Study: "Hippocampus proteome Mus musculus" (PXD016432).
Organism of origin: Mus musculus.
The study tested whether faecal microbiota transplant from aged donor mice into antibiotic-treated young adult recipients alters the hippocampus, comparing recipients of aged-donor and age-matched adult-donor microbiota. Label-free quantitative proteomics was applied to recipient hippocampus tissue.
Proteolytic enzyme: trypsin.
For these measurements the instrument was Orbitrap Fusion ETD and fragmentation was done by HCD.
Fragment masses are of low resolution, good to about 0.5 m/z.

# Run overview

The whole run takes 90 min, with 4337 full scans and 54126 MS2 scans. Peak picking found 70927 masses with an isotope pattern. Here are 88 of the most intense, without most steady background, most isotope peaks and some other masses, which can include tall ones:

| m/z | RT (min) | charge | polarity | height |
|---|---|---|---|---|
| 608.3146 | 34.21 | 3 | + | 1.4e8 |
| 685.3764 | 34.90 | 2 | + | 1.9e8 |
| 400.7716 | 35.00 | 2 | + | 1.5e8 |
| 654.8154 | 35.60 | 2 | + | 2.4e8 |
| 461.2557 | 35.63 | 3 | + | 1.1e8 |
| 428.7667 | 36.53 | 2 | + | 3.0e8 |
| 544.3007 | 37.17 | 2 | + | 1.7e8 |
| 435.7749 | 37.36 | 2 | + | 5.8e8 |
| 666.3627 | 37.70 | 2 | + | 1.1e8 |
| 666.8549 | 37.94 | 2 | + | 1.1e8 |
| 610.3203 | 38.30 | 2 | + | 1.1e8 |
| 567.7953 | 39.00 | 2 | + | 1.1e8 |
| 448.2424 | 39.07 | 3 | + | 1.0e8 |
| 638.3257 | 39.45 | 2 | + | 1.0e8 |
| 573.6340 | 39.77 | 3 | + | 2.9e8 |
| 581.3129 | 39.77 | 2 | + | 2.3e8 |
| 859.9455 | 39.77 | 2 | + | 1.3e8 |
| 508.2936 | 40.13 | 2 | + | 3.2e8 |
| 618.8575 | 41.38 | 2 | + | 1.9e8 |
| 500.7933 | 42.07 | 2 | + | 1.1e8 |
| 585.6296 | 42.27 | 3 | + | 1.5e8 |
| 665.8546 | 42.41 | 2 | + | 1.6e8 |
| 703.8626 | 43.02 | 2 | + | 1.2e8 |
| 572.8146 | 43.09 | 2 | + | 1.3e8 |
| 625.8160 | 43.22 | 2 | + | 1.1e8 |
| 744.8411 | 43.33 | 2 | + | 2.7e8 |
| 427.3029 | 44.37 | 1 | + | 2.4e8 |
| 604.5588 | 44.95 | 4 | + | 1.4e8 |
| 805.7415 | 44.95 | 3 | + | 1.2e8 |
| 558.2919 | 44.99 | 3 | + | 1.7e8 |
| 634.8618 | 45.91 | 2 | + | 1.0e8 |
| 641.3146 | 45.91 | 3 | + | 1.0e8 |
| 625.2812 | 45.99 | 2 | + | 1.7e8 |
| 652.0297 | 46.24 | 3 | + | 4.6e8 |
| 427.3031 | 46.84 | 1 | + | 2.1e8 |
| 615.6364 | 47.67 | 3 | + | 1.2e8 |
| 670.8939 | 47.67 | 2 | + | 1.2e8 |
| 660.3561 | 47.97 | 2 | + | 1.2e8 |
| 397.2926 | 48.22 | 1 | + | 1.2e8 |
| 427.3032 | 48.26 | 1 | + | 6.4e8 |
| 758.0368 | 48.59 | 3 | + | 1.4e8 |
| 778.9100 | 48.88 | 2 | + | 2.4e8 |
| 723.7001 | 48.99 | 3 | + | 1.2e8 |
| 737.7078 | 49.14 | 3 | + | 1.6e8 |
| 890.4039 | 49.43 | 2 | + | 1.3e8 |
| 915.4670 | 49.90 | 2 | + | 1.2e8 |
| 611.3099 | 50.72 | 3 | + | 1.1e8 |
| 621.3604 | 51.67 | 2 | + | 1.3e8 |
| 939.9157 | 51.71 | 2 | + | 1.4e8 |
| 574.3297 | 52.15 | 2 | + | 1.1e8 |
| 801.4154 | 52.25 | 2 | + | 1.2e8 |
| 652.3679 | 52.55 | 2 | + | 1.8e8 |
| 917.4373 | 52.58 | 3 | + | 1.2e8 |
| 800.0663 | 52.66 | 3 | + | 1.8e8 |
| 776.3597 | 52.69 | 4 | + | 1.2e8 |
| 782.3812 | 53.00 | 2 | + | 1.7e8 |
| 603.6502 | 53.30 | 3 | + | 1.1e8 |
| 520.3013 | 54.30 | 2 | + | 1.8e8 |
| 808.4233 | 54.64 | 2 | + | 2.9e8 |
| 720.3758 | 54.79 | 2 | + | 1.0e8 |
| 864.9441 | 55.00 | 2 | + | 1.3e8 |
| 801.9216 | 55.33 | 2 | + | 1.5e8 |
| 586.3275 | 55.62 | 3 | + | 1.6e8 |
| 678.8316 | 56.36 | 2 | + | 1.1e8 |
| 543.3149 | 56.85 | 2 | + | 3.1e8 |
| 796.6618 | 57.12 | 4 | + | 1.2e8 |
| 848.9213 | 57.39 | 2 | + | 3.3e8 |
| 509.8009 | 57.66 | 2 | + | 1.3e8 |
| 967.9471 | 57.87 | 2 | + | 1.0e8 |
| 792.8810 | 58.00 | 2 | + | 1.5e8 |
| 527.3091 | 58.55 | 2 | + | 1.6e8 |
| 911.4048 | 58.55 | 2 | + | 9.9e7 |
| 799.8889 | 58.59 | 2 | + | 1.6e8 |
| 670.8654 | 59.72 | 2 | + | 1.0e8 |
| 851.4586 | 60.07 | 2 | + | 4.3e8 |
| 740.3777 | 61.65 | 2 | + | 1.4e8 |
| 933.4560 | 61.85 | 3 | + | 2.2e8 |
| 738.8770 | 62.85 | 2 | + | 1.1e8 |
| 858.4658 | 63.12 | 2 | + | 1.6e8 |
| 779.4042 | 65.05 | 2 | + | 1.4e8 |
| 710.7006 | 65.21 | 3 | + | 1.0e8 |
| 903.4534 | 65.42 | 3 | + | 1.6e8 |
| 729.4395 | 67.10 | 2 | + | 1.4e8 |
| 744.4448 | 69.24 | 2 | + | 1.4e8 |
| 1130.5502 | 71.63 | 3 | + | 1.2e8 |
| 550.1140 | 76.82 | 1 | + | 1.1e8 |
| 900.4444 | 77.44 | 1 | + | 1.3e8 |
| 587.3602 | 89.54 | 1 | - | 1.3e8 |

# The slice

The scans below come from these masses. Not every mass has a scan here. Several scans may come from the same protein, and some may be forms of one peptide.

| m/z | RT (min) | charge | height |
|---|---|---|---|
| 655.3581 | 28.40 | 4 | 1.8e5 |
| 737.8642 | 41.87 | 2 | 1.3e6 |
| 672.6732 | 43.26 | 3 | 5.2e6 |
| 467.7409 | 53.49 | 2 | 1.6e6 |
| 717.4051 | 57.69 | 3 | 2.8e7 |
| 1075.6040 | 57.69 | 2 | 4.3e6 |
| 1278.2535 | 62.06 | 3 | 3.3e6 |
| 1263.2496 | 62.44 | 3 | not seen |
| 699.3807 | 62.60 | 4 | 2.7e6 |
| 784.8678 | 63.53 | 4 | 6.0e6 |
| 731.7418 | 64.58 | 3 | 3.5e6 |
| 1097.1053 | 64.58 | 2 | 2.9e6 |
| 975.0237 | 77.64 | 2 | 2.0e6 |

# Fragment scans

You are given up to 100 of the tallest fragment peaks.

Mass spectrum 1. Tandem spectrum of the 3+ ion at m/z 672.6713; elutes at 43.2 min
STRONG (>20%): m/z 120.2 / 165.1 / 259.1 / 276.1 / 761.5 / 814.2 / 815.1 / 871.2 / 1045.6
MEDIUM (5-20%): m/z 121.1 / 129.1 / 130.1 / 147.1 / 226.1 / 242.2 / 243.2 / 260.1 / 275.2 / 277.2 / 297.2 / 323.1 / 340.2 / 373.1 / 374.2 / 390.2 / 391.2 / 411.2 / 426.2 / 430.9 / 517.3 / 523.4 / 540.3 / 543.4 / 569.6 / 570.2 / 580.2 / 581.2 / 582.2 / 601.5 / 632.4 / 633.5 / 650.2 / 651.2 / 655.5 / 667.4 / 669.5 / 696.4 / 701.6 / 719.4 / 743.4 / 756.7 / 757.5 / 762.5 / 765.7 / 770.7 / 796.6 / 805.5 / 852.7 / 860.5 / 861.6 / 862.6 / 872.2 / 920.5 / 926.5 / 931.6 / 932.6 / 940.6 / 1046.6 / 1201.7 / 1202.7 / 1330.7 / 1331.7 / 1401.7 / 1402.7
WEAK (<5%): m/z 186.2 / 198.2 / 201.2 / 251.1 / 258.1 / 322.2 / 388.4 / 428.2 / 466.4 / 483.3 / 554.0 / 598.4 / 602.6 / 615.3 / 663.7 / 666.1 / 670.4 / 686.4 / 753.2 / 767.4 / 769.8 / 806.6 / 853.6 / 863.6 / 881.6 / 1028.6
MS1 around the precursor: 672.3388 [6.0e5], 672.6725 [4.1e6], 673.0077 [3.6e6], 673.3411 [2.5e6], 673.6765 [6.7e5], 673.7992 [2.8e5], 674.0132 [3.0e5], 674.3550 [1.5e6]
Top hit: FQNPQAEGVNAVEDEIKK
Reliability: high
Assignments: 814.2 = y15 2+ | 276.1 = b2 | 871.2 = y16 2+ | 120.2 = immonium F | 1045.6 = y9 | 761.5 = y6 | 259.1 = b2-NH3 or y4 2+ | 860.5 = y7 | 862.6 = b16-H2O 2+ or y16-NH3 2+ | 390.2 = b3 | 1401.7 = y13 | 931.6 = y8 | 1201.7 = y11 | 1046.6 = y9 isotope | 1402.7 = y13 isotope | 762.5 = y6 isotope | 275.2 = y2 | 701.6 = y13 2+ | 632.4 = y5 | 1202.7 = y11 isotope | 430.9 = y7 2+ | 601.5 = y11 2+ | 523.4 = y9 2+ | 373.1 = b3-NH3 | 1331.7 = y12 isotope | 517.3 = y4 | 147.1 = y1 | 1330.7 = y12 | 932.6 = y8 isotope | 391.2 = b3 isotope | 633.5 = y5 isotope | 743.4 = y6-H2O | 388.4 = y3 | 686.4 = b6 | 1028.6 = y9-NH3 | 615.3 = b5

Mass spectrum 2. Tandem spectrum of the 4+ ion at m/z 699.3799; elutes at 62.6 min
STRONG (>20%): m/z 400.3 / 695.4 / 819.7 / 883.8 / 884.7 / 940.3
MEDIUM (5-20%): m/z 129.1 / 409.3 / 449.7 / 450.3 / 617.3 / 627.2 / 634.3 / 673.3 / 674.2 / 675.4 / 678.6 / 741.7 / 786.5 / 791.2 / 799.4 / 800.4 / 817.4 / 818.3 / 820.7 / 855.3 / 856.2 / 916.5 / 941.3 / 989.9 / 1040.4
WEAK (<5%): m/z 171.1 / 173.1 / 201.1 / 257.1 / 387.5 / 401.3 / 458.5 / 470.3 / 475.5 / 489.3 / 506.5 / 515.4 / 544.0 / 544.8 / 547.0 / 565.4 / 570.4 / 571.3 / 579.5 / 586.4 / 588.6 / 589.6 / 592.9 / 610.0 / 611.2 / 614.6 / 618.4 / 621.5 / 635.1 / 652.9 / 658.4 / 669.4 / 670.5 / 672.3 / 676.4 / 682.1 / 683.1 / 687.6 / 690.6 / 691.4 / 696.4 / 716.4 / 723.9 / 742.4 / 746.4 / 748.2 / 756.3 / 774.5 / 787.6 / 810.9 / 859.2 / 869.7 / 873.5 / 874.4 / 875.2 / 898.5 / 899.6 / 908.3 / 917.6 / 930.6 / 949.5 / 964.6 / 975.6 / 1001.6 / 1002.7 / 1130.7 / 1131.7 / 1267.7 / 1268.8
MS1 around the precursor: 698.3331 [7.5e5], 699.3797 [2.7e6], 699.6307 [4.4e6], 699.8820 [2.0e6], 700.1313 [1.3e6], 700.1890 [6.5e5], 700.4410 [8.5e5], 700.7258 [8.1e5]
Top hit: [+43.0058]-SKDDQVTVIGAGVTLHEALAAAESLKK
Reliability: low
Could also be: SK[+43.0058]DDQVTVIGAGVTLHEALAAAESLKK [very low]
The site of the modification is ambiguous.
Assignments, taking the likeliest candidate: 883.8 = y18 2+ or b26 3+ | 940.3 = y19 2+ | 400.3 = b7-H2O 2+ or y8-H2O 2+ | 819.7 = y16 2+ | 855.3 = y17 2+ | 799.4 = b7-H2O or y8-H2O | 409.3 = b7 2+ or y8 2+ | 989.9 = y20 2+ or b19 2+ | 741.7 = y14 2+ | 817.4 = y8 or b7 | 916.5 = b8 | 617.3 = b5 | 716.4 = b6 | 1130.7 = y11 | 1267.7 = y12 | 1001.6 = y10 | 746.4 = y7 | 489.3 = b4 | 917.6 = b8 isotope | 898.5 = b8-H2O | 618.4 = b5 isotope | 930.6 = y9 | 1131.7 = y11 isotope

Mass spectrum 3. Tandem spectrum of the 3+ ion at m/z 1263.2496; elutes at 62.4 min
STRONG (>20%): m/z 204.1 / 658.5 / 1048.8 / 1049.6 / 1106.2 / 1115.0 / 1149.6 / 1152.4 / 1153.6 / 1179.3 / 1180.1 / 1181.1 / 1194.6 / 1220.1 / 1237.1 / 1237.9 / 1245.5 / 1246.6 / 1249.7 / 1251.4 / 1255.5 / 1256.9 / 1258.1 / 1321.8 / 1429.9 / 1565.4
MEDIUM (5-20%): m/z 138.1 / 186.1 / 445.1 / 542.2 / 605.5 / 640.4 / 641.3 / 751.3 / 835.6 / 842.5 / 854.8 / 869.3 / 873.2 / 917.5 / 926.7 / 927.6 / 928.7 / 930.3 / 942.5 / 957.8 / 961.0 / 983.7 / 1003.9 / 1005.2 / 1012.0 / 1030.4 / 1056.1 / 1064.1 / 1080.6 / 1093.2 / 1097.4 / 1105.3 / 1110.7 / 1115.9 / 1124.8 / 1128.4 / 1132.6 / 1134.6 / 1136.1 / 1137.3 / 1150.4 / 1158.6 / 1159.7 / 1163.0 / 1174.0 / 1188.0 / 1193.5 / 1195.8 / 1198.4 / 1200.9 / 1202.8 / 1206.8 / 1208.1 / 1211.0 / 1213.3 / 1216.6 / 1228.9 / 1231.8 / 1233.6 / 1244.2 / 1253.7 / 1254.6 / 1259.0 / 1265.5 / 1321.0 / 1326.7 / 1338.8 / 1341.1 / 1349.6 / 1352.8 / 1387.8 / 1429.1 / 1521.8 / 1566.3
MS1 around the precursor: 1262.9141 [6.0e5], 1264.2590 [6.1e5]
Top hit: TSQQNVSNASEGSTWNPFDDDNFSKLTAEELLNK as its M+1 isotope
Reliability: medium
Could also be: TSQQNVSNASEGSTWNPFDDDN[+0.9840]FSKLTAEELLNK [very low]; TSQQNVSNASEGSTWN[+0.9840]PFDDDNFSKLTAEELLNK [very low]
Assignments, taking the likeliest candidate: 1048.8 = y18 2+ | 1565.4 = y28 2+ | 1245.5 = y11 | 658.5 = b6 | 926.7 = y16 2+ | 1521.8 = y27 2+ or b28 2+ | 1158.6 = y10 | 1321.0 = y23 2+ | 1198.4 = y20 2+ or b22 2+ | 917.5 = y8 | 1030.4 = y9 | 445.1 = b4 | 930.3 = b9 | 1128.4 = b11-H2O | 641.3 = b6-NH3 | 542.2 = b5-NH3 | 1429.1 = y25 2+ | 640.4 = b6-H2O

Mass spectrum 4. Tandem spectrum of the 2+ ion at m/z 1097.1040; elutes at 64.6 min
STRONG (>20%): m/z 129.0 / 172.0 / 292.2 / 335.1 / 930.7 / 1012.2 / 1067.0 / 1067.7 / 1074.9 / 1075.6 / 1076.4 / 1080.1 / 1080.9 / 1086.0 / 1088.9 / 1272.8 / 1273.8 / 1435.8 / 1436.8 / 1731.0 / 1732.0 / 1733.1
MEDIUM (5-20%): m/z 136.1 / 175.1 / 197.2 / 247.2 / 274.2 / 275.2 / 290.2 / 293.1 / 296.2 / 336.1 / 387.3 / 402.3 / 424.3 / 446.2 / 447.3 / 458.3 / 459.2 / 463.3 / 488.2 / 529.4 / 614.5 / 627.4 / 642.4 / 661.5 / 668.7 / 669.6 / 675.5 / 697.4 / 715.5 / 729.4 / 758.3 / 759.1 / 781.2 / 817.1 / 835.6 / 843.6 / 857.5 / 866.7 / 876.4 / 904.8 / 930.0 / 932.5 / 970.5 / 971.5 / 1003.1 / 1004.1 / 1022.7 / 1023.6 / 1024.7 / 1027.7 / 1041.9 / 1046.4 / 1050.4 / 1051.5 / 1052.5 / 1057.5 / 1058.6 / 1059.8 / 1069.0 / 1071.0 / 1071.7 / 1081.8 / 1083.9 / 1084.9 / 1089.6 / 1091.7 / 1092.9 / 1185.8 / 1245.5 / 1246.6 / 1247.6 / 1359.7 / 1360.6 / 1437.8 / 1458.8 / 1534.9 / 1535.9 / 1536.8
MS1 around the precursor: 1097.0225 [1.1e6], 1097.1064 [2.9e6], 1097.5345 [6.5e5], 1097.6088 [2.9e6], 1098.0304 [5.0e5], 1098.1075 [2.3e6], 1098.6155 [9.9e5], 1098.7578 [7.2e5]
Top hit: [+43.0058]-QYKPVVYSNTIQSLAAIVR
Reliability: fairly high
Assignments: 172.0 = b1 | 1731.0 = y16 | 1435.8 = y13 | 335.1 = b2 | 1272.8 = y12 | 1273.8 = y12 isotope | 930.0 = y17 2+ | 1535.9 = y14 isotope | 1534.9 = y14 | 857.5 = y8 | 1071.7 = y10 | 970.5 = y9 | 446.2 = b3-NH3 | 136.1 = immonium Y | 175.1 = y1 | 274.2 = y2 | 387.3 = y3 | 1185.8 = y11 | 529.4 = y5 | 458.3 = y4 | 463.3 = b3 | 729.4 = y7 | 971.5 = y9 isotope | 758.3 = b6

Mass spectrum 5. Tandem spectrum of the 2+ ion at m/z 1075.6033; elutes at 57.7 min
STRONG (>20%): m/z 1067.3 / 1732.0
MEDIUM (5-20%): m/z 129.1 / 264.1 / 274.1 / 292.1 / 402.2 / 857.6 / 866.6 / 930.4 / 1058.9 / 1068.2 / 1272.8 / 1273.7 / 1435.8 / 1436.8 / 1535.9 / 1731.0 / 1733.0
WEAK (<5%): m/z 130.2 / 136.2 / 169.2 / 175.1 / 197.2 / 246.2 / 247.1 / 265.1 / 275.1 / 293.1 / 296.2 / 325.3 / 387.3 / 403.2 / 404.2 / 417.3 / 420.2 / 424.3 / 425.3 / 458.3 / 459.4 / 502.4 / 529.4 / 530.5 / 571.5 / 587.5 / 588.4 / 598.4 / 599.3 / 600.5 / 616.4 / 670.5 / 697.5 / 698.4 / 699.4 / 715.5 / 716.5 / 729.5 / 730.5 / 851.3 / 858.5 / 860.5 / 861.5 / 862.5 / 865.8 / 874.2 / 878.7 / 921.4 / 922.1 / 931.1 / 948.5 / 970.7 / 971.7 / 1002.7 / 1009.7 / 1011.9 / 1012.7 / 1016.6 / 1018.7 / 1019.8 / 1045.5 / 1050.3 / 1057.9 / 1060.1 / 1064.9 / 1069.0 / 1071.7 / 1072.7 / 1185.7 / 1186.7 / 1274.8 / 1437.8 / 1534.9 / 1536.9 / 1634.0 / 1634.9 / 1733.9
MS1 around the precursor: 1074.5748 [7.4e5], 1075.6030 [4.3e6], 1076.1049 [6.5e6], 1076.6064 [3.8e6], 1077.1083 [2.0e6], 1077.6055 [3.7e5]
Compared with scan 4, this peptide measures about 43.00 Da lighter. Recurring here: that scan's y8, y9, y10, y11, y12, y13, y14 and y16. Shifted by that mass: scan 4's b2 to 292.1, b3 to 420.2, b6 to 715.5.
Top hit: QYKPVVYSNTIQSLAAIVR
Reliability: high
Assignments: 930.4 = y17 2+ or b17-H2O 2+ | 1731.0 = y16 | 402.2 = b3-H2O | 1435.8 = y13 | 274.1 = b2-H2O or y2 | 264.1 = a2 | 1272.8 = y12 | 1273.7 = y12 isotope | 857.6 = y8 | 292.1 = b2 | 1534.9 = y14 | 698.4 = b6-NH3 | 1185.7 = y11 | 715.5 = b6 | 420.2 = b3 | 858.5 = y8 isotope | 729.5 = y7 | 529.4 = y5 | 1186.7 = y11 isotope | 599.3 = b5-NH3 | 175.1 = y1 | 1071.7 = y10 | 616.4 = b5 | 697.5 = b6-H2O | 1072.7 = y10 isotope | 970.7 = y9 | 716.5 = b6 isotope | 730.5 = y7 isotope | 458.3 = y4 | 387.3 = y3 | 699.4 = b6-NH3 isotope | 530.5 = y5 isotope

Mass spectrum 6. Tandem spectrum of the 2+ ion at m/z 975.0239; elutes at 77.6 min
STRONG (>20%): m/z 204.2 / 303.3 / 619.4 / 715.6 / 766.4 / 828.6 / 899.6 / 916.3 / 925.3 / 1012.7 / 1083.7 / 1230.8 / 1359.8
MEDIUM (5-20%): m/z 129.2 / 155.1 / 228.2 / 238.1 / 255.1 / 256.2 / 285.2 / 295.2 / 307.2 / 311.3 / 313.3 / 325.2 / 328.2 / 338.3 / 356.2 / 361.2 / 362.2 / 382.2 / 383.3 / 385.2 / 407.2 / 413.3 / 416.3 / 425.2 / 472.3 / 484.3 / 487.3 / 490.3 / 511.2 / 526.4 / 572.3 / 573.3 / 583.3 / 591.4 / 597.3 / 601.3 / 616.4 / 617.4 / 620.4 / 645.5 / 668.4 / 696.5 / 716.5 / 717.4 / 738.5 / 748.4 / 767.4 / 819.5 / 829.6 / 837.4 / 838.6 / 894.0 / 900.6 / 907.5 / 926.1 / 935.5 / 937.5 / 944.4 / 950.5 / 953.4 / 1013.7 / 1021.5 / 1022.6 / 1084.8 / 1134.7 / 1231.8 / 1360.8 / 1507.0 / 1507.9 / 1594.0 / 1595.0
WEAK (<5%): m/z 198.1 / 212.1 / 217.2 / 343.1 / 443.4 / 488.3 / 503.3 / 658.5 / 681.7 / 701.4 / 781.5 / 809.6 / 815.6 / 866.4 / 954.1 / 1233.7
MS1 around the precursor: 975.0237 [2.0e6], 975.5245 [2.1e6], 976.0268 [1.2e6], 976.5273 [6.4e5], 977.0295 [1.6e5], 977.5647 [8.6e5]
Top hit: [+43.0058]-GPGTSFEFALAIVEALVGK
Reliability: medium
Assignments: 925.3 = y18 2+ | 899.6 = y9 | 1012.7 = y10 | 1083.7 = y11 | 1230.8 = y12 | 828.6 = y8 | 204.2 = y2 | 715.6 = y7 | 1359.8 = y13 | 303.3 = y3 | 356.2 = b4 | 900.6 = y9 isotope | 1231.8 = y12 isotope | 1084.8 = y11 isotope | 1360.8 = y13 isotope | 616.4 = y6 | 425.2 = b5-H2O | 487.3 = y5 | 1507.0 = y14 | 416.3 = y4 | 1013.7 = y10 isotope | 255.1 = b3 | 1594.0 = y15 | 937.5 = b9 | 338.3 = b4-H2O | 716.5 = y7 isotope | 617.4 = y6 isotope | 1507.9 = y14 isotope | 572.3 = b6-H2O | 129.2 = y1-H2O | 829.6 = y8 isotope | 285.2 = y3-H2O | 328.2 = a4 | 1595.0 = y15 isotope | 488.3 = y5 isotope | 866.4 = b8 | 198.1 = b2 | 701.4 = b7-H2O

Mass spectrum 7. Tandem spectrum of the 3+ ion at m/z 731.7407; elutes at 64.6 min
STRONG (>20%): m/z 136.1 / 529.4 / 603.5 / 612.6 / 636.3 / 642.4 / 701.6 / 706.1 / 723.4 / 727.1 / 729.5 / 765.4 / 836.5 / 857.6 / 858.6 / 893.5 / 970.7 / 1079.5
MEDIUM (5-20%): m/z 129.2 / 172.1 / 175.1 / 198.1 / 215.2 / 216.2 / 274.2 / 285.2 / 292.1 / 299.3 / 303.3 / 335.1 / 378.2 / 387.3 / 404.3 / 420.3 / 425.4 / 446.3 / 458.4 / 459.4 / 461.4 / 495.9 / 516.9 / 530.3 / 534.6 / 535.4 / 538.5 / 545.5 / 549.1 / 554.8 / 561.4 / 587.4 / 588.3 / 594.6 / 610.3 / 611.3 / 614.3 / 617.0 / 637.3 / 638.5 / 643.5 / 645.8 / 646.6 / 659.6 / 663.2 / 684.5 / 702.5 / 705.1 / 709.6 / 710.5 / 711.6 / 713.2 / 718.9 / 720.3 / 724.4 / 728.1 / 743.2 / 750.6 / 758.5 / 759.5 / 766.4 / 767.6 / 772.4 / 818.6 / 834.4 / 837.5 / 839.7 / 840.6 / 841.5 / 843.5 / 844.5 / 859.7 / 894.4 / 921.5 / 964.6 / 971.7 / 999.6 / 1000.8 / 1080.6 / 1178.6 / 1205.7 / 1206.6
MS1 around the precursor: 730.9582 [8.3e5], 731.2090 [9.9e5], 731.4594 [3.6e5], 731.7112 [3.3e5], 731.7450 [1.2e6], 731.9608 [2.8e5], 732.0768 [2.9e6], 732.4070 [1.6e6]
The same neutral mass as scan 4, at another charge and at about the same time. Shared peaks include that scan's y1, y2, y3, y4, y5, y7, y8 and y9.
Top hit: [+43.0058]-QYKPVVYSNTIQSLAAIVR
Reliability: fairly high
Assignments: 857.6 = y8 | 729.5 = y7 | 136.1 = immonium Y | 858.6 = y8 isotope | 603.5 = b10-H2O 2+ | 529.4 = y5 | 642.4 = y6 | 612.6 = b10 2+ | 970.7 = y9 | 458.4 = y4 | 758.5 = b6 | 172.1 = b1 | 175.1 = y1 | 840.6 = y8-NH3 | 971.7 = y9 isotope | 530.3 = y5 isotope | 1205.7 = b10-H2O | 387.3 = y3 | 274.2 = y2 | 759.5 = b6 isotope | 335.1 = b2 | 709.6 = y13-H2O 2+ | 643.5 = y6 isotope | 839.7 = y8-H2O | 921.5 = b7 | 841.5 = y8-NH3 isotope | 459.4 = y4 isotope | 446.3 = b3-NH3 | 461.4 = b7 2+

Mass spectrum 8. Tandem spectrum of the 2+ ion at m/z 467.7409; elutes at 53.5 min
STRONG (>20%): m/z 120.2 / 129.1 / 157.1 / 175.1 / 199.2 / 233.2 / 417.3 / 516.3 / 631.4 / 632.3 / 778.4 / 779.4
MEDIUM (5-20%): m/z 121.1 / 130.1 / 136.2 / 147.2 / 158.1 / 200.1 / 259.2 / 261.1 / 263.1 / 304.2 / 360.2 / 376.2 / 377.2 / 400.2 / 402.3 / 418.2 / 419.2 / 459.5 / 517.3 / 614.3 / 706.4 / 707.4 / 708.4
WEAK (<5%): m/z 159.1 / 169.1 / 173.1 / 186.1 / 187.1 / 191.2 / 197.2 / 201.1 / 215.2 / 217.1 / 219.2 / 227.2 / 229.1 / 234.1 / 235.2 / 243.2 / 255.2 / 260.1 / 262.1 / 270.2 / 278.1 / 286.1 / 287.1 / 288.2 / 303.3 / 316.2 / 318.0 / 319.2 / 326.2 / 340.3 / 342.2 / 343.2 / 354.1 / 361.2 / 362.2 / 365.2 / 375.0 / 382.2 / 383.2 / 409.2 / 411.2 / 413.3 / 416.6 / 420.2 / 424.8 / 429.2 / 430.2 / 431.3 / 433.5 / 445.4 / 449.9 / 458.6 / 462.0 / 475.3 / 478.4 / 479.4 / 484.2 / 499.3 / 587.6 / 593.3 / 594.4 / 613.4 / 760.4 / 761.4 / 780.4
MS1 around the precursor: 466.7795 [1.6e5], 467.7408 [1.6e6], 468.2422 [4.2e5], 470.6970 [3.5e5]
Top hit: [+43.0058]-LFDVGGQR
Reliability: fairly high
Assignments: 417.3 = y4 | 631.4 = y6 | 778.4 = y7 | 516.3 = y5 | 129.1 = a1 | 157.1 = b1 | 120.2 = immonium F | 779.4 = y7 isotope | 175.1 = y1 | 418.2 = y4 isotope | 517.3 = y5 isotope | 360.2 = y3 | 419.2 = b3 | 400.2 = y4-NH3 | 304.2 = b2 | 499.3 = y5-NH3 | 420.2 = b3 isotope | 303.3 = y2 | 343.2 = y3-NH3 | 342.2 = y3-H2O | 361.2 = y3 isotope | 613.4 = y6-H2O

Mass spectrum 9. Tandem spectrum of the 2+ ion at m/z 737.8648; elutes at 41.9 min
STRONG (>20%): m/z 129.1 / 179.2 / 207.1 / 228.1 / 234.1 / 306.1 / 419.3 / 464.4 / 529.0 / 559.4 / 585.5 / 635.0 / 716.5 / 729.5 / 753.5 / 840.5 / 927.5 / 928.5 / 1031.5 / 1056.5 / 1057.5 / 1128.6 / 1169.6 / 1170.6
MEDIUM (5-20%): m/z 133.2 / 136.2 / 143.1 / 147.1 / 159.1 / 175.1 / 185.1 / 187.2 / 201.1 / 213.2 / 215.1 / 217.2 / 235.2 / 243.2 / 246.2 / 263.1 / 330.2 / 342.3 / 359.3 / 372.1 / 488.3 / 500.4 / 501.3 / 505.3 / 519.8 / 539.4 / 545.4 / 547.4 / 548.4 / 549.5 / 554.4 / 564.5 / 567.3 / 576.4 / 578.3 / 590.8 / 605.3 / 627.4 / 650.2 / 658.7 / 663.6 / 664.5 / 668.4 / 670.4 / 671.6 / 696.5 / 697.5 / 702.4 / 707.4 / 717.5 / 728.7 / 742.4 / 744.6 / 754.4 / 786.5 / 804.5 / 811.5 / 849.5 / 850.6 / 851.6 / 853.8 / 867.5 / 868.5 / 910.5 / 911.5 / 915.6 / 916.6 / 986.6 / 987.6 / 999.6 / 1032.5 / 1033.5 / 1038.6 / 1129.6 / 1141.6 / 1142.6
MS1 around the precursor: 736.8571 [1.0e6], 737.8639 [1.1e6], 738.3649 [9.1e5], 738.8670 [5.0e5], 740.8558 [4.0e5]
Top hit: [+43.0058]-YVIESSGHAELAR
Reliability: fairly high
Assignments: 1056.5 = y10 | 306.1 = b2 | 207.1 = b1 | 927.5 = y9 | 1169.6 = y11 | 585.5 = y11 2+ | 635.0 = y12 2+ | 753.5 = y7 | 1057.5 = y10 isotope | 840.5 = y8 | 928.5 = y9 isotope | 419.3 = b3 | 529.0 = y10 2+ | 464.4 = y9 2+ | 559.4 = y5 | 228.1 = y2-H2O | 179.2 = a1 | 1170.6 = y11 isotope | 910.5 = y9-NH3 | 175.1 = y1 | 136.2 = immonium Y | 696.5 = y6 | 359.3 = y3 | 488.3 = y4 | 754.4 = y7 isotope | 1038.6 = y10-H2O | 246.2 = y2 | 911.5 = y9-NH3 isotope | 548.4 = b4 | 697.5 = y6 isotope

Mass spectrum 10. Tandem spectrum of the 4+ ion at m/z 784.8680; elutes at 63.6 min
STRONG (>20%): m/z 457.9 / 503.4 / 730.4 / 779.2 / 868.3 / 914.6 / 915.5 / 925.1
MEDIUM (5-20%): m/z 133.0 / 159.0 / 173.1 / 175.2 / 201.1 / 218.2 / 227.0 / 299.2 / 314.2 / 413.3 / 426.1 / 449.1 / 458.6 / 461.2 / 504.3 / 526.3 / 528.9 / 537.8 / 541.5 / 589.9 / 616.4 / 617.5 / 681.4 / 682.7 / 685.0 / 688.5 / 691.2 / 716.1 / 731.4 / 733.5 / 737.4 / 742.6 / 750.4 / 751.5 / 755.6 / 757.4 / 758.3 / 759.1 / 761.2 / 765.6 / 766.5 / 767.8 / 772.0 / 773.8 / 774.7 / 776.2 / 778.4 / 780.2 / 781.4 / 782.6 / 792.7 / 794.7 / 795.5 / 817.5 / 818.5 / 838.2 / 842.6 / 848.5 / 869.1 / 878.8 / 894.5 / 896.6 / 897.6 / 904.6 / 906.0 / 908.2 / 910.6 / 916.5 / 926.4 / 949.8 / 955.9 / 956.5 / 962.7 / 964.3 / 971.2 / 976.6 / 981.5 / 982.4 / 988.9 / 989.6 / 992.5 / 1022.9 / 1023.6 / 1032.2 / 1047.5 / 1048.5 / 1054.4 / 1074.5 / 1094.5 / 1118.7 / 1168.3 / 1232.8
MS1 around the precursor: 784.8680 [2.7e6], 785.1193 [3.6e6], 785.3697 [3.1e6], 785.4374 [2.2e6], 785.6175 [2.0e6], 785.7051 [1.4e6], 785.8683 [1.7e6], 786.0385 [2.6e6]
Top hit: no peptide assigned

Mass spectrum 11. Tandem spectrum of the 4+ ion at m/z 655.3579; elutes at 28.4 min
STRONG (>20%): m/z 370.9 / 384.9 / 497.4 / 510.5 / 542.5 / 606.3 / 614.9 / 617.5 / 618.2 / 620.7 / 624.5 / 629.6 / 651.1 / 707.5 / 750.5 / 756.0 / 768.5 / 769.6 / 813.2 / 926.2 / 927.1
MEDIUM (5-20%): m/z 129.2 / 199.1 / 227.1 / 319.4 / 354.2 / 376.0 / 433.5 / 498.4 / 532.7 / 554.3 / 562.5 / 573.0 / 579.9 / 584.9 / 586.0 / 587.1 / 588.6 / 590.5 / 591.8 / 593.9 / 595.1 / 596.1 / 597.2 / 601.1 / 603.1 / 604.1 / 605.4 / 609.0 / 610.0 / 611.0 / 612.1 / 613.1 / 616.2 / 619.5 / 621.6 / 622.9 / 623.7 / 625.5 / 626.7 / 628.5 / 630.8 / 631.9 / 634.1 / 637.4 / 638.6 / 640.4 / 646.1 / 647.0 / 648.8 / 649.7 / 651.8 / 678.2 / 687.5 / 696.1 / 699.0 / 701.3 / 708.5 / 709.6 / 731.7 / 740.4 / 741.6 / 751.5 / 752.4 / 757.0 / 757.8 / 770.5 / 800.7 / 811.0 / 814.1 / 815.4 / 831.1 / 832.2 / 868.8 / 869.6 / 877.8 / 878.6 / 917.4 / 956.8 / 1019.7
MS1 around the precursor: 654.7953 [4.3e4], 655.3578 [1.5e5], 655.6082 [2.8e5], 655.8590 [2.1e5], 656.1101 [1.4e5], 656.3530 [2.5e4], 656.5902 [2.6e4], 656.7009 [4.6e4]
Top hit: KGGHSSTLPESFENKPSKPIPKPR
Reliability: high
Assignments: 926.2 = y16 2+ | 768.5 = b8 | 813.2 = y14 2+ | 497.4 = y4 | 651.1 = precursor-H2O 4+ | 384.9 = b8 2+ | 707.5 = y6 | 614.9 = b12 2+ | 877.8 = y15 2+ | 956.8 = b18 2+ | 696.1 = y12 2+ | 498.4 = y4 isotope | 800.7 = b15 2+ | 433.5 = b9 2+ | 1019.7 = y9 | 554.3 = b6

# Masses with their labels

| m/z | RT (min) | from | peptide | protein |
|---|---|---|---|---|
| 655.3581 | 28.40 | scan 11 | KGGHSSTLPESFENKPSKPIPKPR | Anks1b |
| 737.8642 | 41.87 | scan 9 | [+43.0058]-YVIESSGHAELAR | Synpo |
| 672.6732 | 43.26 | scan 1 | FQNPQAEGVNAVEDEIKK | Aak1 |
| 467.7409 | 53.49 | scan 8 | [+43.0058]-LFDVGGQR | Gnao1 |
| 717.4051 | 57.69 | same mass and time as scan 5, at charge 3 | QYKPVVYSNTIQSLAAIVR | Gnao1 |
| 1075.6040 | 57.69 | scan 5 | QYKPVVYSNTIQSLAAIVR | Gnao1 |
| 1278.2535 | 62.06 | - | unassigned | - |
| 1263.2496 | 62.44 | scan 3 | TSQQNVSNASEGSTWNPFDDDNFSKLTAEELLNK as its M+1 isotope (uncertain) | Aak1, if the peptide is right |
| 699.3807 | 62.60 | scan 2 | [+43.0058]-SKDDQVTVIGAGVTLHEALAAAESLKK (uncertain) | Tkt, if the peptide is right |
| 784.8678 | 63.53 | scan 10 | unassigned | - |
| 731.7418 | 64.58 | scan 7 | [+43.0058]-QYKPVVYSNTIQSLAAIVR | Gnao1 |
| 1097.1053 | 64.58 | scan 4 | [+43.0058]-QYKPVVYSNTIQSLAAIVR | Gnao1 |
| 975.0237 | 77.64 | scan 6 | [+43.0058]-GPGTSFEFALAIVEALVGK (uncertain) | Park7, if the peptide is right |

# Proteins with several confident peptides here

- Scans 4, 5, 7 and 8: 2 peptides of Guanine nucleotide-binding protein G(o) subunit alpha (Gnao1, P18872). These scans cover residues 68-86 and 199-206 of its 354 residues.